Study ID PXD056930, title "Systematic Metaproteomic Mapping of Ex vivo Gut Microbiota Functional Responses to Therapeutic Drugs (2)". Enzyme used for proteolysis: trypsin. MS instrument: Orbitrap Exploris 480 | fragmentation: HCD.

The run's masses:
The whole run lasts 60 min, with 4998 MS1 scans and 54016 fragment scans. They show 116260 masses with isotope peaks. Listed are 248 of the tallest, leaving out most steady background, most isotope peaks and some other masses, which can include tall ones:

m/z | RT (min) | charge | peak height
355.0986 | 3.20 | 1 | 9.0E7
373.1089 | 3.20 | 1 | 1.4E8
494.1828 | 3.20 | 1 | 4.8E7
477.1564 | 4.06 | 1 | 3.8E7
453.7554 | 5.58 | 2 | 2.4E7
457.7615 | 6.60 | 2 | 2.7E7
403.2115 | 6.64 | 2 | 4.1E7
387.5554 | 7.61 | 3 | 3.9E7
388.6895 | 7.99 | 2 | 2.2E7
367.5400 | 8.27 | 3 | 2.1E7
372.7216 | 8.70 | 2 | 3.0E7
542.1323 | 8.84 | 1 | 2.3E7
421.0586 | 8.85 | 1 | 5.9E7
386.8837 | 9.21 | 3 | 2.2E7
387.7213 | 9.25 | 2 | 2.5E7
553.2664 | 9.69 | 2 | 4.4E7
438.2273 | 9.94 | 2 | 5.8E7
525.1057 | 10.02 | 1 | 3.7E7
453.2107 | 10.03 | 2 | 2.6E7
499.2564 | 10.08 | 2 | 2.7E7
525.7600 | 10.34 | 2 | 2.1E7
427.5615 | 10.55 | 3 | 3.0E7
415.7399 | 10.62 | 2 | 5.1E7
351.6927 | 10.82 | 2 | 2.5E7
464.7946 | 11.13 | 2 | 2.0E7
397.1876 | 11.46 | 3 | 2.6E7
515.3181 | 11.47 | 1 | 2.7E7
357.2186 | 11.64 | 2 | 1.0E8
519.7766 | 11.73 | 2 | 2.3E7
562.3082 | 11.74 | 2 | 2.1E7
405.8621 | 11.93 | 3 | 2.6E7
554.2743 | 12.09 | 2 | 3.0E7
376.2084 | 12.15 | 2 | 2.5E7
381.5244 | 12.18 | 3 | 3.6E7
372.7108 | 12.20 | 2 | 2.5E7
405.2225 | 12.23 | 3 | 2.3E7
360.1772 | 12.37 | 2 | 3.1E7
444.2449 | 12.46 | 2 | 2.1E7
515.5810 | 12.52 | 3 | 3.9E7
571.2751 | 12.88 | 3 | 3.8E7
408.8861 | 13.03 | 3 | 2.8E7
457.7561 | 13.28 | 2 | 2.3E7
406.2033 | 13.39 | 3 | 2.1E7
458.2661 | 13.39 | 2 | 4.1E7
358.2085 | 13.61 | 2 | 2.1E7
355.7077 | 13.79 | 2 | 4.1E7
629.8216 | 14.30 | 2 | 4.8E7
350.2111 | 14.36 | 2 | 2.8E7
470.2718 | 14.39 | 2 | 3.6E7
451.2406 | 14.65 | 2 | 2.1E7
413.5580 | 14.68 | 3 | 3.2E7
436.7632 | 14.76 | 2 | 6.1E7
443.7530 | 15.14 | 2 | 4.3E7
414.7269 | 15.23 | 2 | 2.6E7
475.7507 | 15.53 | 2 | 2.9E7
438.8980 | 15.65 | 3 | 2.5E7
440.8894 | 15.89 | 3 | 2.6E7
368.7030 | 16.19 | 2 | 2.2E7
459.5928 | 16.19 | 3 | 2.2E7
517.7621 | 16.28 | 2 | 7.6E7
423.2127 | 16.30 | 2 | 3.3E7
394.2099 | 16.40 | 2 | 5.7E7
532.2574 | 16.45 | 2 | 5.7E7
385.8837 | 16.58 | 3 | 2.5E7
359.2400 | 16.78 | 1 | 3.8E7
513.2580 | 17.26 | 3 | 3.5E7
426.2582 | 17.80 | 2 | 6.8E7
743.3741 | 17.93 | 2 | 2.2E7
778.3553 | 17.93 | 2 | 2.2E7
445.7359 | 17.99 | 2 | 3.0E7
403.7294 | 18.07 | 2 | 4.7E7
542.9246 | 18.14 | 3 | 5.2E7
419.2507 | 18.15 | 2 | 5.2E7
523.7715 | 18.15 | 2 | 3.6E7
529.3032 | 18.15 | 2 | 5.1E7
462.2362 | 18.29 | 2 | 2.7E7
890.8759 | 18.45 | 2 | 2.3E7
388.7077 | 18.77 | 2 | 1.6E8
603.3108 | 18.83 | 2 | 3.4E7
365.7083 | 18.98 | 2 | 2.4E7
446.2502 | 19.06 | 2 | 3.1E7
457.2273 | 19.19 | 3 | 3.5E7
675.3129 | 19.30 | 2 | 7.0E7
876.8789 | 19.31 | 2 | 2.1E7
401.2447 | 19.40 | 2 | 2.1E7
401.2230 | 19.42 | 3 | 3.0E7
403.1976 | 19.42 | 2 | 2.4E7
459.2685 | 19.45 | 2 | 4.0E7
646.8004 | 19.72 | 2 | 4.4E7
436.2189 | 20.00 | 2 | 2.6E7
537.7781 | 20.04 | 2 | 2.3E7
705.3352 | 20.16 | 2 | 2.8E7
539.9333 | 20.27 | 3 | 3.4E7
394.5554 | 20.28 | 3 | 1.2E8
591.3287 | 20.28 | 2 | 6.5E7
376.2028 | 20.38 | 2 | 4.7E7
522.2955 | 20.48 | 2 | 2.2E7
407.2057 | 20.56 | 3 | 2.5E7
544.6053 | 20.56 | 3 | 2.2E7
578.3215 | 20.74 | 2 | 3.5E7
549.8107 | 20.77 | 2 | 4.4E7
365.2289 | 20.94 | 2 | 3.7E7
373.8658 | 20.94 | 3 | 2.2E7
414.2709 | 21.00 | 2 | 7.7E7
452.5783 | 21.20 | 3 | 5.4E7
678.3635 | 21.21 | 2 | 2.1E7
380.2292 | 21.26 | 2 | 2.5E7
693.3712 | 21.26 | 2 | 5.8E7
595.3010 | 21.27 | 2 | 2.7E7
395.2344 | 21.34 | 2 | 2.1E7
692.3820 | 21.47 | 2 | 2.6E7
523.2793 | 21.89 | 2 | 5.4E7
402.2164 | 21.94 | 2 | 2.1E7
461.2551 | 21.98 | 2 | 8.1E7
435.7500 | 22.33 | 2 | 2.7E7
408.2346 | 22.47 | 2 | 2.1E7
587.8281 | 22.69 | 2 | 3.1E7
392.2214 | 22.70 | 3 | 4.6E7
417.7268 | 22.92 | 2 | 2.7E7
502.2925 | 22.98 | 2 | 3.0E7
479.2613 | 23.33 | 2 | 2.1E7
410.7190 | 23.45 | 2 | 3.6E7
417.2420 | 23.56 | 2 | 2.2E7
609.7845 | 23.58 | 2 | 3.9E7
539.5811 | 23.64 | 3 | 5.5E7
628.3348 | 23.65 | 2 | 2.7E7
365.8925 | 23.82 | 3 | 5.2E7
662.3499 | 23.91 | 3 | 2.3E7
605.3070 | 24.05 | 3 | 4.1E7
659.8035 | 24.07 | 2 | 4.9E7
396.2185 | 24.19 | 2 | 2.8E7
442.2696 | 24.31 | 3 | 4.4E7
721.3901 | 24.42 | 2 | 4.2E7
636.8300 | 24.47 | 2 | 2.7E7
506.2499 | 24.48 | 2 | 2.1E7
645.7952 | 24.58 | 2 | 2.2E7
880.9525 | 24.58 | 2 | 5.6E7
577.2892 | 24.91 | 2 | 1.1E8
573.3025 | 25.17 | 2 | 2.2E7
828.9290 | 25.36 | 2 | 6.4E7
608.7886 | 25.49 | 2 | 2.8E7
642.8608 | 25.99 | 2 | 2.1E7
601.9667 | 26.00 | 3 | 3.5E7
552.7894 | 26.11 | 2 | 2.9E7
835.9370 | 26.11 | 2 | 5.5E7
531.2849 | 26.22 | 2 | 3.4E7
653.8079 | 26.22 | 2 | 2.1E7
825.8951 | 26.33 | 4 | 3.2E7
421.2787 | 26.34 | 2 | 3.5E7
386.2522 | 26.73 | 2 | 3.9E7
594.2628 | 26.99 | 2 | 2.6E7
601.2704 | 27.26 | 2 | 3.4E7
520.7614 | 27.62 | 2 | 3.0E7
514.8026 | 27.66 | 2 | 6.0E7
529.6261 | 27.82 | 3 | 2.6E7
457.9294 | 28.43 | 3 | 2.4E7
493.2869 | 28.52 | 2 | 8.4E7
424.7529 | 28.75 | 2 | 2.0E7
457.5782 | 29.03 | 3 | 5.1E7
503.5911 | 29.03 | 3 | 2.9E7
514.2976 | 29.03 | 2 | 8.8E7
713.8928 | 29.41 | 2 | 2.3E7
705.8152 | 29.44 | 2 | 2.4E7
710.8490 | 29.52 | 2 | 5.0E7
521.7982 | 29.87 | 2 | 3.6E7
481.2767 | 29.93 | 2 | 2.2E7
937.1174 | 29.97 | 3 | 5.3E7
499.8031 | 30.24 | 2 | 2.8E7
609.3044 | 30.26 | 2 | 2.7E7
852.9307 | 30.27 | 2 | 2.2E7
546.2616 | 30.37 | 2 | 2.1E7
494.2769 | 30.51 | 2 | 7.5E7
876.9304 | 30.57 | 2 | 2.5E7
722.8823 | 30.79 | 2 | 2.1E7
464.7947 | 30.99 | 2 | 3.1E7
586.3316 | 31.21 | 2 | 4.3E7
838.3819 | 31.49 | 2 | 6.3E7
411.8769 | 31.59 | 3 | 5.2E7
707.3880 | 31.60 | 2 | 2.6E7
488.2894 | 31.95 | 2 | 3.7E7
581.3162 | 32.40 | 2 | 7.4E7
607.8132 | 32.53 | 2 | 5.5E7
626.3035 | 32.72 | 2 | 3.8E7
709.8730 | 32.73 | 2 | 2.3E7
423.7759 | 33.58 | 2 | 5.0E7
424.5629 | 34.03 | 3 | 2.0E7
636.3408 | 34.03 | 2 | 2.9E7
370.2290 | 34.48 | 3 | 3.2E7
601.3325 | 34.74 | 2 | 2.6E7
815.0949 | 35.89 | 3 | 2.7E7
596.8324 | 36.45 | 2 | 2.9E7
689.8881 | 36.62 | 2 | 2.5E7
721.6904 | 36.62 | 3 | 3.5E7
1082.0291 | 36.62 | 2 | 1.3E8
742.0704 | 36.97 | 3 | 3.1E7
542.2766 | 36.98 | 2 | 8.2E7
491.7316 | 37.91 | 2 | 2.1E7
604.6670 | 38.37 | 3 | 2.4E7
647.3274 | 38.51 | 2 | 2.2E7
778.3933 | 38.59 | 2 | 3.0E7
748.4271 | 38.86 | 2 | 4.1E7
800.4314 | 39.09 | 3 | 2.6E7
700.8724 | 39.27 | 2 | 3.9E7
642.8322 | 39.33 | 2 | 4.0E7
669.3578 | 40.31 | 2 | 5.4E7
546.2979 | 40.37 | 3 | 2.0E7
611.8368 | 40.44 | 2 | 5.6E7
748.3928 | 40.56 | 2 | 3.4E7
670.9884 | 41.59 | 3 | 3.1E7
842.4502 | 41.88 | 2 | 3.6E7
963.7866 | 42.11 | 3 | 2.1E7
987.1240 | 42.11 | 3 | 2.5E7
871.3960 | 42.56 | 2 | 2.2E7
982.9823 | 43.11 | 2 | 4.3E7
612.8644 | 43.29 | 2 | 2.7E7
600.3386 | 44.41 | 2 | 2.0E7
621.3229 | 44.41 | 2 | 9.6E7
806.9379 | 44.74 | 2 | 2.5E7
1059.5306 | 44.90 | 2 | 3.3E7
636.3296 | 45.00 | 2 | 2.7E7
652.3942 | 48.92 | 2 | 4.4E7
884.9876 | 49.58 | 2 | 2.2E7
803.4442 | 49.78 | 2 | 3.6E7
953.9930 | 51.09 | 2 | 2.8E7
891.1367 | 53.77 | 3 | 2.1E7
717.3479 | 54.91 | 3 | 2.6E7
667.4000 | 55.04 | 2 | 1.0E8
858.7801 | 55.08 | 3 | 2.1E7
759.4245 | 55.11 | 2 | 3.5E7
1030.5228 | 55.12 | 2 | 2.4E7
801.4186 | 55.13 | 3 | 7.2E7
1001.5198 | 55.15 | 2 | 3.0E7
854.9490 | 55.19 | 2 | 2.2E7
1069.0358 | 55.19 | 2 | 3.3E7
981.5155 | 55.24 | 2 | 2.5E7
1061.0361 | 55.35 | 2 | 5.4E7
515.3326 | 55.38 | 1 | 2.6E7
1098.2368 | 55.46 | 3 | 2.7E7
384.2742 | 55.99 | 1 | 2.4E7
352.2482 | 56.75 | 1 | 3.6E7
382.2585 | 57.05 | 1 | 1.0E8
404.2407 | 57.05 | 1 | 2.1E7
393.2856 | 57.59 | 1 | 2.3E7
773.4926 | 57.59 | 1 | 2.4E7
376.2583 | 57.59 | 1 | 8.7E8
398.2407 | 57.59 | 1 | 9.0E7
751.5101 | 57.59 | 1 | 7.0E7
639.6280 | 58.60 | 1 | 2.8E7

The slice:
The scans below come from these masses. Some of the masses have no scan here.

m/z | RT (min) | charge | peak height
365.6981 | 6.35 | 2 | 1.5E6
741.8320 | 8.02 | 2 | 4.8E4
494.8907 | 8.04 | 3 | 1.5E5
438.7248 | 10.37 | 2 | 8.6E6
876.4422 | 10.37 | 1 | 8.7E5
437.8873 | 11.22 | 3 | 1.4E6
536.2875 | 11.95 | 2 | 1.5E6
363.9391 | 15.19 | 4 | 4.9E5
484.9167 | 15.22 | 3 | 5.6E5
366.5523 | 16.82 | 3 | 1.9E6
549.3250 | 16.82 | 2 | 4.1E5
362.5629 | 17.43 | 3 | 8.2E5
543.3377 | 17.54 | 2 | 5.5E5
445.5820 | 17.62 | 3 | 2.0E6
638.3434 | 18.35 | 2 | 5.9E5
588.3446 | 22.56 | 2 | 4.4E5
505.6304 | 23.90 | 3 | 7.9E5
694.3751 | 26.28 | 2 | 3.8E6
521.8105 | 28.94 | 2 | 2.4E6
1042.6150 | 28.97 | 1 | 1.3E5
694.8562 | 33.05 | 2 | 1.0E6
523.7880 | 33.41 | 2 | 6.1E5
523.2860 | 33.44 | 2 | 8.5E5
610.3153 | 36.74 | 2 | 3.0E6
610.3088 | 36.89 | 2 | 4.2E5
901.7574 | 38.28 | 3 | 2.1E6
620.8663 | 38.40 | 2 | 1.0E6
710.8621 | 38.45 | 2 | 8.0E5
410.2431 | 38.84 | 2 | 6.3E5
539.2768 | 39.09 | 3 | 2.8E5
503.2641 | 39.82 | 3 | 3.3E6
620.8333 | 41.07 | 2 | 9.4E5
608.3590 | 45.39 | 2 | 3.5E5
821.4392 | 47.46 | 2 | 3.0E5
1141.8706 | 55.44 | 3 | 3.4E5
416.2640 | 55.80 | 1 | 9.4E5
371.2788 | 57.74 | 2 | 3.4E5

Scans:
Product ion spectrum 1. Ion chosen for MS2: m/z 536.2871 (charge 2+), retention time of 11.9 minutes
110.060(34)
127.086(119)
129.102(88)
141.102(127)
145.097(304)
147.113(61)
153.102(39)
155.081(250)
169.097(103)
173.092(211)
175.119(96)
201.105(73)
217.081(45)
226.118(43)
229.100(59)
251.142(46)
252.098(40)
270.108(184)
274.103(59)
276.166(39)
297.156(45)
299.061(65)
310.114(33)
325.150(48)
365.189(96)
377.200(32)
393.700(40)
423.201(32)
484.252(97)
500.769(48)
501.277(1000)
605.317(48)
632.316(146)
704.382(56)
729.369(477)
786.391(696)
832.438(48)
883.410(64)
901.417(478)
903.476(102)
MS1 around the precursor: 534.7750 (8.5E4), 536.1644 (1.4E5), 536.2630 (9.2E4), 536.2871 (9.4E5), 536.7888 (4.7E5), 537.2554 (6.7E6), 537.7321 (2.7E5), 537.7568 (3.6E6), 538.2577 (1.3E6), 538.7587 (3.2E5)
Peptide: APAQVVETEK
How sure: 0.90
Annotation: {"147.113": "y1", "377.200": "y3", "605.317": "y5", "704.382": "y6", "832.438": "y7", "903.476": "y8", "500.769": "y9++", "169.097": "b2", "129.102": "y1-H2O", "141.102": "a2"}
Apparently also in the isolation window: ATDGPMPQTR [z=2] - b2 173.092, y1 175.119, y2 276.166, y4 501.277, y5 632.316, y6 729.369, y7 786.391, y8 901.417

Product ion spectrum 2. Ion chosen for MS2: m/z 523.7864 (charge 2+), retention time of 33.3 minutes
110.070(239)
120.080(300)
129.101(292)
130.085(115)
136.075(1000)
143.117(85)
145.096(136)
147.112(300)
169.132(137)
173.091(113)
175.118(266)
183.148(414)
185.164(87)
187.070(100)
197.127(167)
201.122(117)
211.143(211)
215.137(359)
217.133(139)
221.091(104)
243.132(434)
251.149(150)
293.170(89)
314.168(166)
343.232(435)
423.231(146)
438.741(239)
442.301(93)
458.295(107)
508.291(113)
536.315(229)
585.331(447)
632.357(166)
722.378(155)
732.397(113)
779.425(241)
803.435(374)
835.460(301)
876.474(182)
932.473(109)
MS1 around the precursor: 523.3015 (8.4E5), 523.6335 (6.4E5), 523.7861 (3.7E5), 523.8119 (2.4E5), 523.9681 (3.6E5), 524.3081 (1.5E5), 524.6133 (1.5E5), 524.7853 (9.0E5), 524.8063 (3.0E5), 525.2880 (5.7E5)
Peptide: LEAFPEIAR selected as M+1
How sure: 0.99
Annotation: {"175.118": "y1", "585.331": "y5", "293.170": "y5++", "732.397": "y6", "803.435": "y7", "932.473": "y8", "243.132": "b2", "314.168": "b3", "215.137": "a2", "120.080": "immonium F"}

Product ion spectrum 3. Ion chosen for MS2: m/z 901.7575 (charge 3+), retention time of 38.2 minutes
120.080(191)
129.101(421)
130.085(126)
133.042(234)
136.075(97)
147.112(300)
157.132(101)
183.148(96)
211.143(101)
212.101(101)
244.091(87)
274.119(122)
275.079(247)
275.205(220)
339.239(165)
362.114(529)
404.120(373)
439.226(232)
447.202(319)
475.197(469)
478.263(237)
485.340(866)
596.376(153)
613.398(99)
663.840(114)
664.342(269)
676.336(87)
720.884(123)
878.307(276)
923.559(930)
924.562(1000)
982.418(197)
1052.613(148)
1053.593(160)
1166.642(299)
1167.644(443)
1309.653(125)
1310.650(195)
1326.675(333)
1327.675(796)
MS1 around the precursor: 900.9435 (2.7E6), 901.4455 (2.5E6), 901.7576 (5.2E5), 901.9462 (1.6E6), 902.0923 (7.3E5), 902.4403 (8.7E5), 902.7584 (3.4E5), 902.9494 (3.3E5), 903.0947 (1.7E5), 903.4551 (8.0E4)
Peptide: GSQFKQPLLEFSGAC(cam)AGC(cam)GETPYAK
How sure: 0.60
Could also be: another sequence or form (confidence 0.40)
Annotation: {"147.112": "y1", "478.263": "y4", "982.418": "y9", "676.336": "b6", "129.101": "y1-H2O", "130.085": "y1-NH3", "120.080": "immonium F", "133.042": "immonium C(cam)", "136.075": "immonium Y"}

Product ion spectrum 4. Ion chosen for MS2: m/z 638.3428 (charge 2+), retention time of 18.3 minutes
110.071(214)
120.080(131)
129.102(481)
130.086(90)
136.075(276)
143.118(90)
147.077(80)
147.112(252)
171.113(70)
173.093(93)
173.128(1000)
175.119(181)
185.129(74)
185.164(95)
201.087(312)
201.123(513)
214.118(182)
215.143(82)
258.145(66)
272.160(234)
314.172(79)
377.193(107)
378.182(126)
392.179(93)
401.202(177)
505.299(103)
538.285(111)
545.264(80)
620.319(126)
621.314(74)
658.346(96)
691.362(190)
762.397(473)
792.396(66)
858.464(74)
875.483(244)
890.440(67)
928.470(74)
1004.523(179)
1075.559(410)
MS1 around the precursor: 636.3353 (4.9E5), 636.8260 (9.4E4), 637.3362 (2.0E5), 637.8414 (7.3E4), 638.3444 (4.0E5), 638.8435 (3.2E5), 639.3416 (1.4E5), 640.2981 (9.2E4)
Peptide: SIAEIAADKTEK
How sure: 0.99
Annotation: {"147.112": "y1", "505.299": "y4", "620.319": "y5", "691.362": "y6", "762.397": "y7", "875.483": "y8", "1004.523": "y9", "1075.559": "y10", "538.285": "y10++", "201.123": "b2", "272.160": "b3", "401.202": "b4", "129.102": "y1-H2O", "130.086": "y1-NH3", "258.145": "y2-H2O", "173.128": "a2", "173.093": "internal AE-CO", "185.129": "internal IA", "201.087": "internal AE", "314.172": "internal IAE"}

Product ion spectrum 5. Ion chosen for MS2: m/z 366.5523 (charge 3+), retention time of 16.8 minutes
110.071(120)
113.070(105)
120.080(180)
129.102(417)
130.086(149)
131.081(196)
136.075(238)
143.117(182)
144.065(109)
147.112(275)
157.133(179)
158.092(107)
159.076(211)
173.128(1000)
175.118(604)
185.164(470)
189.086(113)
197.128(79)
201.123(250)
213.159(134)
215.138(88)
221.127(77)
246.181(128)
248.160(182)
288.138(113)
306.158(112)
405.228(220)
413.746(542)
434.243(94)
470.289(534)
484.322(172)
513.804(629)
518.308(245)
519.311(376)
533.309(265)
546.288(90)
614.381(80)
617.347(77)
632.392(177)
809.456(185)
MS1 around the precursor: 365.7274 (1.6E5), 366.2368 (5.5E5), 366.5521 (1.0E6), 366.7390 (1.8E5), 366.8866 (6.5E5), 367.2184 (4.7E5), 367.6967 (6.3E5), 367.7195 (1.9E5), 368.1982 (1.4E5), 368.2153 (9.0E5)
Peptide: ASIGREPIVR
How sure: 0.99
Annotation: {"175.118": "y1", "484.322": "y4", "413.746": "y7++", "470.289": "y8++", "513.804": "y9++", "159.076": "b2", "158.092": "y1-NH3", "809.456": "y7-NH3", "131.081": "a2"}

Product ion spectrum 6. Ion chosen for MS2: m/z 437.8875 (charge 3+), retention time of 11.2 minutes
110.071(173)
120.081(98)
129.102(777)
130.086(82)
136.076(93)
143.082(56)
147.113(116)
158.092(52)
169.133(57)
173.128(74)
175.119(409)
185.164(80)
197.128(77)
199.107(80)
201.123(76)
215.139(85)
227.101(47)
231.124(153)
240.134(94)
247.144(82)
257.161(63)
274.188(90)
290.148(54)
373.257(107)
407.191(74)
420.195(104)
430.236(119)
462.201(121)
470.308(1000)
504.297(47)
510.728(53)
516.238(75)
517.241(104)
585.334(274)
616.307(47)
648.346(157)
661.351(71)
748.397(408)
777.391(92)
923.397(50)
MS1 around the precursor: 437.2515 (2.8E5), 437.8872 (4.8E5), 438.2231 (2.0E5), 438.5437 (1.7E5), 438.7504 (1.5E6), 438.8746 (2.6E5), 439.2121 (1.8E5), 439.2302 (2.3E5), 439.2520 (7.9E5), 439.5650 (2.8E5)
Peptide: DGKHPEGSMVVR
How sure: 0.98
Annotation: {"175.119": "y1", "274.188": "y2", "373.257": "y3", "504.297": "y4", "648.346": "y6", "777.391": "y7", "158.092": "y1-NH3", "257.161": "y2-NH3", "420.195": "b4-H2O", "510.728": "b10-H2O++", "110.071": "immonium H"}

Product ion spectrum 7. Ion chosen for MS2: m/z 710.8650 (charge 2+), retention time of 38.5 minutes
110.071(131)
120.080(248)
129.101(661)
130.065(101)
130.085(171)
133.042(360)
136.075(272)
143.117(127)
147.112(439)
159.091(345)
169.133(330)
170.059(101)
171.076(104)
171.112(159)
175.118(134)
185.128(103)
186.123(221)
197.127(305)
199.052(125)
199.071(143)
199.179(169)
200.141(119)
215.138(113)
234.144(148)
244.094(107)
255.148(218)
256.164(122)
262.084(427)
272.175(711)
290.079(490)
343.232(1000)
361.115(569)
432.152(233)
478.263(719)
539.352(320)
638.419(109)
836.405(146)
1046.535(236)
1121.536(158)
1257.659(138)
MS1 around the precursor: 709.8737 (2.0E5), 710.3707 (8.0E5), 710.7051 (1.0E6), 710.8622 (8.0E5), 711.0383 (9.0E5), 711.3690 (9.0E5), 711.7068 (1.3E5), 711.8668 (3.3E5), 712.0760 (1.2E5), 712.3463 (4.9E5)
Peptide: WINTDAEIPFSK
How sure: 0.90
Annotation: {"147.112": "y1", "234.144": "y2", "478.263": "y4", "1121.536": "y10", "129.101": "y1-H2O", "130.085": "y1-NH3", "272.175": "a2", "120.080": "immonium F", "159.091": "immonium W"}

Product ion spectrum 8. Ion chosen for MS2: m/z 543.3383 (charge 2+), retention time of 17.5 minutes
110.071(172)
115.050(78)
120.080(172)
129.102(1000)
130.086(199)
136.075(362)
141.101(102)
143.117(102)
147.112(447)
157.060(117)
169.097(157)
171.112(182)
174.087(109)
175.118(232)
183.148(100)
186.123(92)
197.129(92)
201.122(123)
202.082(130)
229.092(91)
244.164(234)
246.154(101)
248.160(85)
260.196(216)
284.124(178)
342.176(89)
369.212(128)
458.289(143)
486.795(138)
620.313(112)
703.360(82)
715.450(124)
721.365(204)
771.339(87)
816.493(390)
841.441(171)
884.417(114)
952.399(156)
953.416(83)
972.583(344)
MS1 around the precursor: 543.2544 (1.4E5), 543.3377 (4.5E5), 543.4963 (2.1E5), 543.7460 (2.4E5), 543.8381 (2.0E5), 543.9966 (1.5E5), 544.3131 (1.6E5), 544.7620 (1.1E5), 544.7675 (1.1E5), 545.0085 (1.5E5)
Peptide: LGVTTRPLTK
How sure: 0.99
Annotation: {"147.112": "y1", "248.160": "y2", "715.450": "y6", "816.493": "y7", "972.583": "y9", "486.795": "y9++", "171.112": "b2", "129.102": "y1-H2O", "130.086": "y1-NH3", "143.117": "a2"}

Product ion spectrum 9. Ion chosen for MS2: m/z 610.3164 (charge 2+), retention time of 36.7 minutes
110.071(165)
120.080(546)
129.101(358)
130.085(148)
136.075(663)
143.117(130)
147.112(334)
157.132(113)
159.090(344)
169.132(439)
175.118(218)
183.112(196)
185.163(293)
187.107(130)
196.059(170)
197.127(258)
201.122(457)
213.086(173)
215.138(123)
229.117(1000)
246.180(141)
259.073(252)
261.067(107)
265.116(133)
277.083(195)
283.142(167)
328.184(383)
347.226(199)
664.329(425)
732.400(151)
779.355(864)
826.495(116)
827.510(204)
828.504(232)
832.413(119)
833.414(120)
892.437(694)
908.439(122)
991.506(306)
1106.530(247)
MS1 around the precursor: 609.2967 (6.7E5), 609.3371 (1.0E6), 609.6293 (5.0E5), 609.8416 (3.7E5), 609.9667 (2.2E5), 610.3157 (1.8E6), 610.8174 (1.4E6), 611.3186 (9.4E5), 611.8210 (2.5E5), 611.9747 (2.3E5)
Peptide: LDVLDGMETVK
How sure: 0.99
Annotation: {"147.112": "y1", "246.180": "y2", "347.226": "y3", "664.329": "y6", "779.355": "y7", "892.437": "y8", "991.506": "y9", "1106.530": "y10", "229.117": "b2", "328.184": "b3", "129.101": "y1-H2O", "130.085": "y1-NH3", "201.122": "a2"}

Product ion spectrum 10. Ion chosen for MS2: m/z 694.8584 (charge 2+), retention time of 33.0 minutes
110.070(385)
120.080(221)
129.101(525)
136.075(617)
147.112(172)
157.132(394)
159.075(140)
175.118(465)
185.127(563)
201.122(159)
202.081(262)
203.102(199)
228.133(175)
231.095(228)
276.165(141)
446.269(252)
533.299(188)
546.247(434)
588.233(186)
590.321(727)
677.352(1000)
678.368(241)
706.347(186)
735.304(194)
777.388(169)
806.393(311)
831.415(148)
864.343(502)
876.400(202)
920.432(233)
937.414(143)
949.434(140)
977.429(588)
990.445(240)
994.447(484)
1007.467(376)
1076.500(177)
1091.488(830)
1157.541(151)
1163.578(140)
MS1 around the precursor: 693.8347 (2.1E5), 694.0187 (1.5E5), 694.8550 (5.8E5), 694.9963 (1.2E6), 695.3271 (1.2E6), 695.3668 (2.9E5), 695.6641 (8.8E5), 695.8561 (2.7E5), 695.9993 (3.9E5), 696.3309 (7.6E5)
Peptide: AILPGC(cam)AAMETVR
How sure: 0.99
Annotation: {"175.118": "y1", "706.347": "y6", "777.388": "y7", "937.414": "y8", "994.447": "y9", "1091.488": "y10", "546.247": "y10++", "185.127": "b2", "157.132": "a2"}
Apparently also in the isolation window: GETYHFELVSNESGSGITR [z=3] - y2 276.165, y4 446.269, y5 533.299, b5 588.233, y6 590.321, y7 677.352, b6 735.304, y8 806.393, b7 864.343, y9 920.432, b8 977.429, y10 1007.467, b9 1076.500

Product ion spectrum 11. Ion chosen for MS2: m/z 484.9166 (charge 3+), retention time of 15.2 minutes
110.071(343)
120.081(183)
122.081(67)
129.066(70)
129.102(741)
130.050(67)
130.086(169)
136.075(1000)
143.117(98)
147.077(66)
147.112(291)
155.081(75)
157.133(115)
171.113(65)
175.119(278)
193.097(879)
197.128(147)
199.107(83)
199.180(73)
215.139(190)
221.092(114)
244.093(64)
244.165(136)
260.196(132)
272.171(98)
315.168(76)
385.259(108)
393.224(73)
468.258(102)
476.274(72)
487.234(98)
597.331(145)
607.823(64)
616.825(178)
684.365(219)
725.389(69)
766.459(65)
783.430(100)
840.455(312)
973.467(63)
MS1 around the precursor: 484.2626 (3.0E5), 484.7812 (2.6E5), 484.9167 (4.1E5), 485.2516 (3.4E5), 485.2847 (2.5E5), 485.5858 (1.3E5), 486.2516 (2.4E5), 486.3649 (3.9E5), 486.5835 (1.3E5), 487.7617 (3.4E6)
Peptide: GYGSQGHAHALNLK
How sure: 0.85
Could also be: another sequence or form (confidence 0.15)
Annotation: {"147.112": "y1", "260.196": "y2", "244.165": "y4++", "766.459": "y7", "616.825": "y12++", "221.092": "b2", "129.102": "y1-H2O", "130.086": "y1-NH3", "607.823": "y12-H2O++", "193.097": "a2", "393.224": "internal AHAL", "110.071": "immonium H", "136.075": "immonium Y"}

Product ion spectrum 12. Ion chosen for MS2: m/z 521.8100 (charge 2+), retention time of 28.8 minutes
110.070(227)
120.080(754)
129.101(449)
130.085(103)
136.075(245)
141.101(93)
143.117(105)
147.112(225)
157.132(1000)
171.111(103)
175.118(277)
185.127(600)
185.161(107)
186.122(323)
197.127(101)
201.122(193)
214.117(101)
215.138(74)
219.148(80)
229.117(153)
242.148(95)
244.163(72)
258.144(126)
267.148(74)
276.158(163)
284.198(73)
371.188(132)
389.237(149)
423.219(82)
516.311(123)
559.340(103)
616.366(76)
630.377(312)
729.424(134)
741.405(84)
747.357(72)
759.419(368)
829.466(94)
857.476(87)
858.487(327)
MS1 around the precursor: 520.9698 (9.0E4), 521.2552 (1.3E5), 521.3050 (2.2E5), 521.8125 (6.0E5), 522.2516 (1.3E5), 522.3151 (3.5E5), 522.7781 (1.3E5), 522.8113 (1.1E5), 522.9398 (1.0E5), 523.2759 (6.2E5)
Peptide: ALVEAGLIEK
How sure: 0.99
Annotation: {"147.112": "y1", "389.237": "y3", "559.340": "y5", "630.377": "y6", "759.419": "y7", "858.487": "y8", "185.127": "b2", "284.198": "b3", "129.101": "y1-H2O", "130.085": "y1-NH3", "258.144": "y2-H2O", "741.405": "y7-H2O", "157.132": "a2", "143.117": "internal GL-CO", "171.111": "internal GL", "201.122": "internal VE-CO", "229.117": "internal VE", "242.148": "internal AGL", "371.188": "internal EAGL"}

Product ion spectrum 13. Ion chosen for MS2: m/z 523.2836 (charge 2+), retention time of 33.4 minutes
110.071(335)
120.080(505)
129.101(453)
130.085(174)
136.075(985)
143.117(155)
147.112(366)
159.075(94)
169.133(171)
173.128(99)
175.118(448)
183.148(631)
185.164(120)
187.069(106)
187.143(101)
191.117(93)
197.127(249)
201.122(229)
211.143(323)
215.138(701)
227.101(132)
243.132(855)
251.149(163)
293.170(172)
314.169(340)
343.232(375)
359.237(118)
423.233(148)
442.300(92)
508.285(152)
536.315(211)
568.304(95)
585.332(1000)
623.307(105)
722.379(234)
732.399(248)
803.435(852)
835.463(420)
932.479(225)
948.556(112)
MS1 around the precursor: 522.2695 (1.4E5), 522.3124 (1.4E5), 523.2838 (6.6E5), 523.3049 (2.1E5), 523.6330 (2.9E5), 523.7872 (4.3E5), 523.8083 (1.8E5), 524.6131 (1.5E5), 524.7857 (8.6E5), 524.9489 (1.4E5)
Peptide: LEAFPEIAR
How sure: 0.90
Annotation: {"175.118": "y1", "359.237": "y3", "585.332": "y5", "293.170": "y5++", "732.399": "y6", "803.435": "y7", "932.479": "y8", "243.132": "b2", "314.169": "b3", "568.304": "y5-NH3", "215.138": "a2", "227.101": "internal PE", "120.080": "immonium F"}
Apparently also in the isolation window: HLTALYGEQIVPVK [z=3] - y1 147.112, b2 251.149, y3 343.232, b4 423.233, y4 442.300, b5 536.315

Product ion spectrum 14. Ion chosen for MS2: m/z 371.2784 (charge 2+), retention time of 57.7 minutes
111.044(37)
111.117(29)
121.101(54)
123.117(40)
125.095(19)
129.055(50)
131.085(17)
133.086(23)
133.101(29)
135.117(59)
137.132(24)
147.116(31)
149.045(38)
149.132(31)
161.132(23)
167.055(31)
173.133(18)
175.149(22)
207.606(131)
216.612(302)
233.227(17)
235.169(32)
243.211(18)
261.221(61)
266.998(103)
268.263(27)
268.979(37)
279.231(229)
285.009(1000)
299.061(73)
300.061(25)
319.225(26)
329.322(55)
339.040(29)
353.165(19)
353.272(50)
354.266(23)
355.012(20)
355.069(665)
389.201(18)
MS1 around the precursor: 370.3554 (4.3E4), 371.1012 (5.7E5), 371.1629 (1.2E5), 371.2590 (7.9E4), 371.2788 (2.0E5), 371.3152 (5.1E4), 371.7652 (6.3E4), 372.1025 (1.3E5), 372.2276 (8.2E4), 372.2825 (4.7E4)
Peptide: not identified

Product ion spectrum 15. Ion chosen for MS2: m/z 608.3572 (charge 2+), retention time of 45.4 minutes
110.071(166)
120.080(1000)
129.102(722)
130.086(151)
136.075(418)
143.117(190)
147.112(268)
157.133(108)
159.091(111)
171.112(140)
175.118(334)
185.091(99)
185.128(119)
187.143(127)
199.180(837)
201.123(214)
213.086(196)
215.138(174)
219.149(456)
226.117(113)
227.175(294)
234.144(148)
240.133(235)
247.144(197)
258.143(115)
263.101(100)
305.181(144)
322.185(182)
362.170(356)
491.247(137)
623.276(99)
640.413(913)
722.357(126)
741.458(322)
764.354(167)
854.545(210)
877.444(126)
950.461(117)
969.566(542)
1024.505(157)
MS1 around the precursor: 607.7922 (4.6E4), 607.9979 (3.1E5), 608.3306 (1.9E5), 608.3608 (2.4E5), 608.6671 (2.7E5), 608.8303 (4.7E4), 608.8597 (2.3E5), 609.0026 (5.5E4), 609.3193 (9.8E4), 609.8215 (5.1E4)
Peptide: VFDLTPAAIIR
How sure: 0.99
Annotation: {"175.118": "y1", "640.413": "y6", "741.458": "y7", "854.545": "y8", "969.566": "y9", "247.144": "b2", "362.170": "b3", "219.149": "a2", "157.133": "internal AI-CO", "185.128": "internal AI", "187.143": "internal LT-CO", "215.138": "internal LT", "240.133": "internal PAA", "263.101": "internal FD", "120.080": "immonium F"}
Apparently also in the isolation window: IIASVADKFIC(cam)IADASK [z=3] - y1 147.112, b2 227.175, y2 234.144, y3 305.181, y5 491.247, y7 764.354, y8 877.444, y9 1024.505

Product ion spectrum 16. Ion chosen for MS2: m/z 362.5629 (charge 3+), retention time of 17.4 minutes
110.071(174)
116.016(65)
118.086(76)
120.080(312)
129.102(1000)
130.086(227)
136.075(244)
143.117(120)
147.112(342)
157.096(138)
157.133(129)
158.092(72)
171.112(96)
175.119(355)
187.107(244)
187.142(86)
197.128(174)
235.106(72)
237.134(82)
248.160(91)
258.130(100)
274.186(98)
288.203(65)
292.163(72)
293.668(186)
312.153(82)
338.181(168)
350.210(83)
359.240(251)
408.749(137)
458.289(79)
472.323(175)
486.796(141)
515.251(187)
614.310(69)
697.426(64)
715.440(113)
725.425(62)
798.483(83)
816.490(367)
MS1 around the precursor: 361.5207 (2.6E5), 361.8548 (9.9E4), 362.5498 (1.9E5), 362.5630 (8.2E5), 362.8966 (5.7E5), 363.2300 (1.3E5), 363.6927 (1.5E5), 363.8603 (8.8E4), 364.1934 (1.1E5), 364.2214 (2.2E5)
The same neutral mass as scan 8, at another charge and at about the same time. Recurring here: that scan's b2, y1, y2, y6, y7 and y9++.
Peptide: LGVTTRPLTK
How sure: 0.90
Annotation: {"147.112": "y1", "248.160": "y2", "458.289": "y4", "715.440": "y6", "816.490": "y7", "408.749": "y7++", "486.796": "y9++", "171.112": "b2", "725.425": "b7", "129.102": "y1-H2O", "130.086": "y1-NH3", "697.426": "y6-H2O", "798.483": "y7-H2O", "143.117": "a2"}

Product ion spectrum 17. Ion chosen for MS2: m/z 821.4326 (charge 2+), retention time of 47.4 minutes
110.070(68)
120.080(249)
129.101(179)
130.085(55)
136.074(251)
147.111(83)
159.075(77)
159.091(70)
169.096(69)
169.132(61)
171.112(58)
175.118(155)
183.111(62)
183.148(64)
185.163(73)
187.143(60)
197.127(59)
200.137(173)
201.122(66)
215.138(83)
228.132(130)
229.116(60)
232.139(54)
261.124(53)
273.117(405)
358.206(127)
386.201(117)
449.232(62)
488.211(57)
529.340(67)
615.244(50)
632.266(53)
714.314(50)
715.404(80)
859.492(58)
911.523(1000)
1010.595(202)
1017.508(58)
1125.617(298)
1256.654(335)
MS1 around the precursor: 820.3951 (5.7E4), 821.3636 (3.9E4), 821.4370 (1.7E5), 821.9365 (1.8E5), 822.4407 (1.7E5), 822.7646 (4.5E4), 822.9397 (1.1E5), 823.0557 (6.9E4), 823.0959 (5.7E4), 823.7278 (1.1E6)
Peptide: TGNIMDVPVGEALLGR
How sure: 0.99
Annotation: {"175.118": "y1", "232.139": "y2", "529.340": "y5", "715.404": "y7", "911.523": "y9", "1010.595": "y10", "1125.617": "y11", "1256.654": "y12", "159.075": "b2", "273.117": "b3", "386.201": "b4", "632.266": "b6", "615.244": "b6-NH3", "358.206": "a4", "169.132": "internal VP-CO", "171.112": "internal LG", "197.127": "internal VP", "200.137": "internal NI-CO", "228.132": "internal NI"}

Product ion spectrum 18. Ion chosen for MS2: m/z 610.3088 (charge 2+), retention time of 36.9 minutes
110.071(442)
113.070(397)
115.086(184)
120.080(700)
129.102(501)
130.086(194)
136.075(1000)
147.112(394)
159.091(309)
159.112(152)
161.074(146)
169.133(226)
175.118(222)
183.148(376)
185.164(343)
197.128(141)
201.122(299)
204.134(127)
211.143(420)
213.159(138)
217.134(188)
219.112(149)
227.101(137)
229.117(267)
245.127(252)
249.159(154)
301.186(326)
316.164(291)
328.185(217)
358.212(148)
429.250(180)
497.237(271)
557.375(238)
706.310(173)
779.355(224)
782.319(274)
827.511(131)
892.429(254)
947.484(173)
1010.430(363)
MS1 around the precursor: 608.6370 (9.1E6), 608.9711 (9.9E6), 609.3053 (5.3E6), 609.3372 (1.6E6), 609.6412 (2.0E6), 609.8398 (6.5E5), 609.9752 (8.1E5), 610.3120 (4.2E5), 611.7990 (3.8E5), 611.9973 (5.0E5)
The same precursor as scan 9 and at about the same time. Recurring here: that scan's b2, b3, y1 and y7.
Peptide: LDVLDGMETVK
How sure: 0.90
Annotation: {"147.112": "y1", "779.355": "y7", "229.117": "b2", "328.185": "b3", "129.102": "y1-H2O", "130.086": "y1-NH3", "201.122": "a2"}

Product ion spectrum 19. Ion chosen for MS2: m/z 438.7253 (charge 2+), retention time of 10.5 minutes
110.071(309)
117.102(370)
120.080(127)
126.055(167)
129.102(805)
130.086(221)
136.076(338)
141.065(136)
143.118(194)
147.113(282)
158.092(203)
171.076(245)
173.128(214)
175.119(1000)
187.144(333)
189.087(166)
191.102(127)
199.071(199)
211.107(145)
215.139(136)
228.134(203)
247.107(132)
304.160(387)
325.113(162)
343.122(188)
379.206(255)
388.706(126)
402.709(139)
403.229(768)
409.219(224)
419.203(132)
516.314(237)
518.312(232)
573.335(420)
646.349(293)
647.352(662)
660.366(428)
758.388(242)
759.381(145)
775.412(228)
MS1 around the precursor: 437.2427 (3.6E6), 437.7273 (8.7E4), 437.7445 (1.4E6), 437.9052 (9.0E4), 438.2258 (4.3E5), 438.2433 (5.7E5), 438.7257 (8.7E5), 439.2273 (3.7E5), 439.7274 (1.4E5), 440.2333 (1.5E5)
Peptide: ESSGLVER
How sure: 0.99
Annotation: {"175.119": "y1", "304.160": "y2", "403.229": "y3", "516.314": "y4", "573.335": "y5", "660.366": "y6", "158.092": "y1-NH3", "199.071": "b2-H2O", "343.122": "b4-H2O", "189.087": "a2"}

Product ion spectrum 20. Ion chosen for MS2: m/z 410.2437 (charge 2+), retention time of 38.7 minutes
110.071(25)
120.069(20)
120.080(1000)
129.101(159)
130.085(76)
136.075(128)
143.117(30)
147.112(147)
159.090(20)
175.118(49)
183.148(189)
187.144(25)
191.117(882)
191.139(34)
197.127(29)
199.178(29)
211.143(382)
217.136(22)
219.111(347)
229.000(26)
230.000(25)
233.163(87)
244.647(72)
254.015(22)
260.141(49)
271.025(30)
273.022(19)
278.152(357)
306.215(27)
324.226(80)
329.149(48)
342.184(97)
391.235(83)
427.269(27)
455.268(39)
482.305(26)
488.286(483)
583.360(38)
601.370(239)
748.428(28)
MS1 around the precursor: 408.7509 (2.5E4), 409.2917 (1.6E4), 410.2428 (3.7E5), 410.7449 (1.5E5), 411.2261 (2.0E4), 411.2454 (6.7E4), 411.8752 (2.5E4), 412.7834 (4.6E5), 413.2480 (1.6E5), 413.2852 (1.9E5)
Peptide: AFLPLMK
How sure: 0.95
Annotation: {"147.112": "y1", "278.152": "y2", "391.235": "y3", "488.286": "y4", "244.647": "y4++", "601.370": "y5", "219.111": "b2", "129.101": "y1-H2O", "130.085": "y1-NH3", "260.141": "y2-H2O", "191.117": "a2", "183.148": "internal LP-CO", "211.143": "internal LP", "324.226": "internal LPL", "342.184": "internal PLM", "455.268": "internal LPLM", "120.080": "immonium F"}

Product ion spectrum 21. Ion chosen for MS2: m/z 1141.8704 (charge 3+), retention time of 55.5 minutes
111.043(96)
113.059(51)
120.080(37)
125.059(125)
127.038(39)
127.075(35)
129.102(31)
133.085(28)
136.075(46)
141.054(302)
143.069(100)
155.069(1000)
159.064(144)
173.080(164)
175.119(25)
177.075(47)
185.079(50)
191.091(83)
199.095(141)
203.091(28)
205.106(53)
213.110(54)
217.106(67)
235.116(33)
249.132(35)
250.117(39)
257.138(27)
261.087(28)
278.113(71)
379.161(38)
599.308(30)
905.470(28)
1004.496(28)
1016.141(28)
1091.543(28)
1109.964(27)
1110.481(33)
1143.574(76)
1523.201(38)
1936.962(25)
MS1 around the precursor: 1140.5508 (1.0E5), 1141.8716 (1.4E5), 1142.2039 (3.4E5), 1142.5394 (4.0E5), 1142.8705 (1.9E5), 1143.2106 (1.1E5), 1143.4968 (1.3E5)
Peptide: NYTPYEGDESFLAGATEATTTLWDKVMEGVK
How sure: 0.60
Could also be: another sequence or form (confidence 0.40)
Annotation: {"905.470": "y8", "1091.543": "y9", "1936.962": "y18", "1004.496": "y19++", "1523.201": "y28++", "278.113": "b2", "379.161": "b3", "129.102": "y1-H2O", "261.087": "b2-NH3", "250.117": "a2", "120.080": "immonium F", "136.075": "immonium Y"}

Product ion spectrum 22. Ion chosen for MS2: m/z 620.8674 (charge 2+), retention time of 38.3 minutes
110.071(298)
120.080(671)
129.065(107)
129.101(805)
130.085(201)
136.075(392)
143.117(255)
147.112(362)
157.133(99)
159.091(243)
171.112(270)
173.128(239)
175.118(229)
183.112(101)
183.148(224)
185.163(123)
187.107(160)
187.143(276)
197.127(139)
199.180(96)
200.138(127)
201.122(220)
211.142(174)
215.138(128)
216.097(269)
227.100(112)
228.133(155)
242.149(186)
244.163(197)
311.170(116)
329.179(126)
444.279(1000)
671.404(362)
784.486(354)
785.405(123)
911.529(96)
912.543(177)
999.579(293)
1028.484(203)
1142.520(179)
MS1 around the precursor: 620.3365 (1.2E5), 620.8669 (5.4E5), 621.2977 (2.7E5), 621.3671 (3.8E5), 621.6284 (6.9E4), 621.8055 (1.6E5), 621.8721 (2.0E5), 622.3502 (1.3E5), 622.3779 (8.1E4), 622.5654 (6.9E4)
Peptide: AGLSQINIPSLK
How sure: 0.99
Annotation: {"147.112": "y1", "444.279": "y4", "671.404": "y6", "784.486": "y7", "912.543": "y8", "999.579": "y9", "129.065": "b2", "242.149": "b3", "329.179": "b4", "129.101": "y1-H2O", "130.085": "y1-NH3", "311.170": "b4-H2O"}

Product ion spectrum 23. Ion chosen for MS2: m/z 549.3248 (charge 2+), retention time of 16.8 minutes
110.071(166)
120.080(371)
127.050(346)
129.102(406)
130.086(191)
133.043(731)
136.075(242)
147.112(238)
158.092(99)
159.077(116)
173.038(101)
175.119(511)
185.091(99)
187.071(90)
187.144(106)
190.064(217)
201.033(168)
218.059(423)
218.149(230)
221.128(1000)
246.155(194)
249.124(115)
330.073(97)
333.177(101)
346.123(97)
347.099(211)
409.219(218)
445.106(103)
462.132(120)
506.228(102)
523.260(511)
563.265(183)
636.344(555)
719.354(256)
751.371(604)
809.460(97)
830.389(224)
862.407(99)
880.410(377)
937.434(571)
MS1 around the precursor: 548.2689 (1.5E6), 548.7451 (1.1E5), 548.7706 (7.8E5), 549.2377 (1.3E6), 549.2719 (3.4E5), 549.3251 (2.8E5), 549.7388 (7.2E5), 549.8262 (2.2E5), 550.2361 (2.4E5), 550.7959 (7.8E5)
Peptide: ASIGREPIVR
How sure: 0.60
Could also be: another sequence or form (confidence 0.40)
Annotation: {"175.119": "y1", "159.077": "b2", "158.092": "y1-NH3", "809.460": "y7-NH3"}

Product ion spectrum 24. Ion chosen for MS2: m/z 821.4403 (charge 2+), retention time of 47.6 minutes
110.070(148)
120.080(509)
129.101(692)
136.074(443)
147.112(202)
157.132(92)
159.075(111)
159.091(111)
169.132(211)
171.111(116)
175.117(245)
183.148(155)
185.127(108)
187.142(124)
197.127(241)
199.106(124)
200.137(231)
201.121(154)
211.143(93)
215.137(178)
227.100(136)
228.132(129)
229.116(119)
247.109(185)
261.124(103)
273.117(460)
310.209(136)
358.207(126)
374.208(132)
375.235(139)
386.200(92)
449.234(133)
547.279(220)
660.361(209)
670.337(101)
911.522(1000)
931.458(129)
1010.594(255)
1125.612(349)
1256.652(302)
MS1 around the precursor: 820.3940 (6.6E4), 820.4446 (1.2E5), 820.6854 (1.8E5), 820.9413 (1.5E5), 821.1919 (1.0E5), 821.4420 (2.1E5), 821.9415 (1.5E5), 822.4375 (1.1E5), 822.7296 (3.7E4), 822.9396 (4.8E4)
The same precursor as scan 17 and at about the same time. Shared peaks include that scan's b2, b3, b4, y1, y9, y10, y11 and y12.
Peptide: TGNIMDVPVGEALLGR
How sure: 0.90
Annotation: {"175.117": "y1", "911.522": "y9", "1010.594": "y10", "1125.612": "y11", "1256.652": "y12", "159.075": "b2", "273.117": "b3", "386.200": "b4", "358.207": "a4"}

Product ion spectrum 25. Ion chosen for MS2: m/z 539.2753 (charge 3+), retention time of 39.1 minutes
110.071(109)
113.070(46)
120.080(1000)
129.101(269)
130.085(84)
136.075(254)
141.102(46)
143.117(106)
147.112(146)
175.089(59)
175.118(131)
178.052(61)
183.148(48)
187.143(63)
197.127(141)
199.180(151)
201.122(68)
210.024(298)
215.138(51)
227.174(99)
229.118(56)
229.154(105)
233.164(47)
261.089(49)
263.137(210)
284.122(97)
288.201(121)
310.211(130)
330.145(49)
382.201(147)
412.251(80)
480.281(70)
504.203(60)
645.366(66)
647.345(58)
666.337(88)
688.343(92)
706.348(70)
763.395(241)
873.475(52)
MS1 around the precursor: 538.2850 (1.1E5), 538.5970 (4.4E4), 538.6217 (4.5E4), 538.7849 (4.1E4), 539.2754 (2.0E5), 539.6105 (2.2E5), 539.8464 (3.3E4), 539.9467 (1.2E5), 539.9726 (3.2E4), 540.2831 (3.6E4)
Peptide: KTFPMTFPADYGIK
How sure: 0.90
Annotation: {"147.112": "y1", "480.281": "y4", "666.337": "y6", "763.395": "y7", "382.201": "y7++", "706.348": "b6", "129.101": "y1-H2O", "130.085": "y1-NH3", "688.343": "b6-H2O", "284.122": "internal PAD", "330.145": "internal PMT", "504.203": "internal PADYG", "120.080": "immonium F", "136.075": "immonium Y"}

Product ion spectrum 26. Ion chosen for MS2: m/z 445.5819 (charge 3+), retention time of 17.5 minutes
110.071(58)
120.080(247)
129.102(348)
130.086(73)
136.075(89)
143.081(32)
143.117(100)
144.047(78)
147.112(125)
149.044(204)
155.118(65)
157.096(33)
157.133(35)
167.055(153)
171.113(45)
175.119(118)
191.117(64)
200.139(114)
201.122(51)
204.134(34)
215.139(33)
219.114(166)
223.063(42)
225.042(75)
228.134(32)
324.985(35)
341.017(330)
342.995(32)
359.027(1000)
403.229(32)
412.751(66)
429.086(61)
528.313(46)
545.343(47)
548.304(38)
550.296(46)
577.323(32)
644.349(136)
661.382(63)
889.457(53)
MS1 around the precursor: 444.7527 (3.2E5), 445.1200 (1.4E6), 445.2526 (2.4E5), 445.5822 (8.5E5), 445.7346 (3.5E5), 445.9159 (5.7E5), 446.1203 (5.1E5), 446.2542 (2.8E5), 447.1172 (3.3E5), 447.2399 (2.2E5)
Peptide: no peptide assigned

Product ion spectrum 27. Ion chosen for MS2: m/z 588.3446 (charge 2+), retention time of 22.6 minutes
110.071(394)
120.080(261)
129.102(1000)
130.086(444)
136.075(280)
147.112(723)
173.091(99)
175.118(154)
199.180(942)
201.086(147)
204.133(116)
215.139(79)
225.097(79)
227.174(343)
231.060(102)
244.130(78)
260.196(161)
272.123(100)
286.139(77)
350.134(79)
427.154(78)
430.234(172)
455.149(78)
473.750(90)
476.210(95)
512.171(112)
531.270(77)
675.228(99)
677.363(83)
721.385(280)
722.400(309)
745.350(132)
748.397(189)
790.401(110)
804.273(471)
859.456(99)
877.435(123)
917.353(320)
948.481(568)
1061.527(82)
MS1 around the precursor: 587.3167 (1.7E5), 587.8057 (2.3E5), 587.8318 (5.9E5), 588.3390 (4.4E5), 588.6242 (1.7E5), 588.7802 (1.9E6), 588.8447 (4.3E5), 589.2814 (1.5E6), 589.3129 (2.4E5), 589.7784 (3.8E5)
Peptide: KVNIPSYQVK
How sure: 0.50
Could also be: another sequence or form (confidence 0.50)
Annotation: {"147.112": "y1", "721.385": "y6", "129.102": "y1-H2O", "130.086": "y1-NH3", "136.075": "immonium Y"}

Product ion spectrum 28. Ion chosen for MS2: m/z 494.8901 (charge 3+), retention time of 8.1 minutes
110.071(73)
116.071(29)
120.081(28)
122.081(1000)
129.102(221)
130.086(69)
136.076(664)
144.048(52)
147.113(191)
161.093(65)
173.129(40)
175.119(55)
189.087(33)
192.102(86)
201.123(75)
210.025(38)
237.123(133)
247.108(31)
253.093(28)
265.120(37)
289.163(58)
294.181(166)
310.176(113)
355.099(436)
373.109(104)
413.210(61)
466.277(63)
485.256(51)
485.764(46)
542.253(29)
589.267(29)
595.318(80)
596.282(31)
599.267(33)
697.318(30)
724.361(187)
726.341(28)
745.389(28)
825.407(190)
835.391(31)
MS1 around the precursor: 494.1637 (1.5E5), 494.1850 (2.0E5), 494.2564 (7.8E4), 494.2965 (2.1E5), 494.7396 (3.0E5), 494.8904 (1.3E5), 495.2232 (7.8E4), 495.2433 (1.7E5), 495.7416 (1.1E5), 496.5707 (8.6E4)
Peptide: TSPDGAVEHQGDNR
How sure: 0.90
Annotation: {"175.119": "y1", "289.163": "y2", "589.267": "y5", "599.267": "y11++", "189.087": "b2", "161.093": "a2", "110.071": "immonium H"}

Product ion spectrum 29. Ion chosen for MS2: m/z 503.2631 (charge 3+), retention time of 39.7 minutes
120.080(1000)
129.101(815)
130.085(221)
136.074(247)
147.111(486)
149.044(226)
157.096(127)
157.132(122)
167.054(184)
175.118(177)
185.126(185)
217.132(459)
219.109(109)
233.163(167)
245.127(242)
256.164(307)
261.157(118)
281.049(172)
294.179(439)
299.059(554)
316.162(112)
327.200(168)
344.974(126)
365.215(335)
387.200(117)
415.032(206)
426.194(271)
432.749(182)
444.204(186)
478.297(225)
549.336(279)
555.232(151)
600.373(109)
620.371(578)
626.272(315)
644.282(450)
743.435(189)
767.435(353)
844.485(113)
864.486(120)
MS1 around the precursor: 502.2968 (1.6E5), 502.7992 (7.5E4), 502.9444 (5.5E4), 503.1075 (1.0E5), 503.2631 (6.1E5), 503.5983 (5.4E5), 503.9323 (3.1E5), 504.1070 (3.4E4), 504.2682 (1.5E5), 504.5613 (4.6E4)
Peptide: EAKDEAPFAALAFK
How sure: 0.99
Annotation: {"147.111": "y1", "294.179": "y2", "365.215": "y3", "478.297": "y4", "549.336": "y5", "620.371": "y6", "767.435": "y7", "864.486": "y8", "432.749": "y8++", "444.204": "b4", "644.282": "b6", "129.101": "y1-H2O", "130.085": "y1-NH3", "426.194": "b4-H2O", "555.232": "b5-H2O", "626.272": "b6-H2O", "157.132": "internal AL-CO", "185.126": "internal AL", "217.132": "internal PF-CO", "219.109": "internal FA", "245.127": "internal PF", "256.164": "internal AAL", "316.162": "internal APF", "327.200": "internal AALA", "387.200": "internal APFA", "120.080": "immonium F"}

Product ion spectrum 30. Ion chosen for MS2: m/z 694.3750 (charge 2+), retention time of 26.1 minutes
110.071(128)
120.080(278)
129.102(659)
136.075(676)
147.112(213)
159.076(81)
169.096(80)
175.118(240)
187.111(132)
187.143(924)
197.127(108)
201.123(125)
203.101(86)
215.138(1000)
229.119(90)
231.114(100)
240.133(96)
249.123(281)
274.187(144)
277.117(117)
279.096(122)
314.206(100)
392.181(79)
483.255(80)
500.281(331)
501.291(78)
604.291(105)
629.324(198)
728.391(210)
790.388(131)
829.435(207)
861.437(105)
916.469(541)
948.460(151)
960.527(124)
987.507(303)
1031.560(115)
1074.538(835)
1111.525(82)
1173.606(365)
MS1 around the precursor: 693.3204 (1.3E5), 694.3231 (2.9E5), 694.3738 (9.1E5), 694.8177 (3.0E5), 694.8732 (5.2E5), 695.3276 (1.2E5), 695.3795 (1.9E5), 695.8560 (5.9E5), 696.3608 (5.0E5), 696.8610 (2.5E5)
Peptide: TLVSASTVEPEVR
How sure: 0.99
Annotation: {"175.118": "y1", "274.187": "y2", "500.281": "y4", "629.324": "y5", "728.391": "y6", "829.435": "y7", "916.469": "y8", "987.507": "y9", "1074.538": "y10", "1173.606": "y11", "215.138": "b2", "314.206": "b3", "483.255": "y4-NH3", "197.127": "b2-H2O", "187.143": "a2", "159.076": "internal SA", "201.123": "internal TV", "229.119": "internal VE"}
Apparently also in the isolation window: EFYSASVAEDAAK [z=2] - y1 147.112, b2 277.117, y6 604.291, y8 790.388, y10 948.460, y11 1111.525

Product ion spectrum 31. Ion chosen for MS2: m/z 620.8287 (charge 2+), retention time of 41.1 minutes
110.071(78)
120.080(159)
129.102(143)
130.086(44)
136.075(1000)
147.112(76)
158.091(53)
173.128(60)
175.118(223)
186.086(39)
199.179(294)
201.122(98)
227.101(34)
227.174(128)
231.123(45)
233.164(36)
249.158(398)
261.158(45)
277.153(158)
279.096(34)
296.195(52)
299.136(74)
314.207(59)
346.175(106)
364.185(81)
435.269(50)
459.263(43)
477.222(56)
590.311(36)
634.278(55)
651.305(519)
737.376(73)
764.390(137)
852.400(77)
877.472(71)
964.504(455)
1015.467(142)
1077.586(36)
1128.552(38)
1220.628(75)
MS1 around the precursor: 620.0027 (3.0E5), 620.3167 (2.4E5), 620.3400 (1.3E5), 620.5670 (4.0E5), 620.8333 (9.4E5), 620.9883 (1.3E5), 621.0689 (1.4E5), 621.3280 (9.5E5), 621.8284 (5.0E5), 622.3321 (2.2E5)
Peptide: YLSLLPYTDR
How sure: 0.95
Annotation: {"175.118": "y1", "651.305": "y5", "764.390": "y6", "877.472": "y7", "964.504": "y8", "1077.586": "y9", "277.153": "b2", "364.185": "b3", "158.091": "y1-NH3", "634.278": "y5-NH3", "346.175": "b3-H2O", "249.158": "a2", "173.128": "internal LS-CO", "199.179": "internal LL-CO", "201.122": "internal LS", "227.174": "internal LL", "296.195": "internal LSL-H2O", "314.207": "internal LSL", "136.075": "immonium Y"}

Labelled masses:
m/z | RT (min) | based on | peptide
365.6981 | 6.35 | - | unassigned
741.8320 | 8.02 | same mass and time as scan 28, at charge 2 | TSPDGAVEHQGDNR
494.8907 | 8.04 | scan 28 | TSPDGAVEHQGDNR
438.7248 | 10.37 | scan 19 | ESSGLVER
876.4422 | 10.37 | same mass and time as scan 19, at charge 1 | ESSGLVER
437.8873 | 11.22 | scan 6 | DGKHPEGSMVVR
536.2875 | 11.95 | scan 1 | APAQVVETEK
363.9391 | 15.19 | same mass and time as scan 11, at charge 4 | GYGSQGHAHALNLK
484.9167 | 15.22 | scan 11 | GYGSQGHAHALNLK
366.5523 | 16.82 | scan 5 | ASIGREPIVR
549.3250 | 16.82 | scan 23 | ASIGREPIVR (uncertain)
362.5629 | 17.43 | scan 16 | LGVTTRPLTK
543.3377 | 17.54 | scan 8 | LGVTTRPLTK
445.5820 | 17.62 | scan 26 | unassigned
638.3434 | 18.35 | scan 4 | SIAEIAADKTEK
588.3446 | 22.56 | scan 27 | KVNIPSYQVK (only a guess)
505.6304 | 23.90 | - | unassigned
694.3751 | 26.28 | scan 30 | TLVSASTVEPEVR
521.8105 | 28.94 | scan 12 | ALVEAGLIEK
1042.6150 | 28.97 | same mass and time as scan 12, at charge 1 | ALVEAGLIEK
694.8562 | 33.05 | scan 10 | AILPGC(cam)AAMETVR
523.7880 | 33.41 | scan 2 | LEAFPEIAR selected as M+1
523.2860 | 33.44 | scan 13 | LEAFPEIAR
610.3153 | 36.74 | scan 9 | LDVLDGMETVK
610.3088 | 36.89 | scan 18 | LDVLDGMETVK
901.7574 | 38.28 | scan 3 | GSQFKQPLLEFSGAC(cam)AGC(cam)GETPYAK (uncertain)
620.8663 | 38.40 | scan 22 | AGLSQINIPSLK
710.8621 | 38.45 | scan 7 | WINTDAEIPFSK
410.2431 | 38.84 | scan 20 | AFLPLMK
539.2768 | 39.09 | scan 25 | KTFPMTFPADYGIK
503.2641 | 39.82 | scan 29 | EAKDEAPFAALAFK
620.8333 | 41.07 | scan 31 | YLSLLPYTDR
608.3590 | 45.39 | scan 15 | VFDLTPAAIIR
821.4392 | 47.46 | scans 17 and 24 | TGNIMDVPVGEALLGR
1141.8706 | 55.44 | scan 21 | NYTPYEGDESFLAGATEATTTLWDKVMEGVK (uncertain)
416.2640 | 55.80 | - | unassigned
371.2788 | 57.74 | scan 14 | unassigned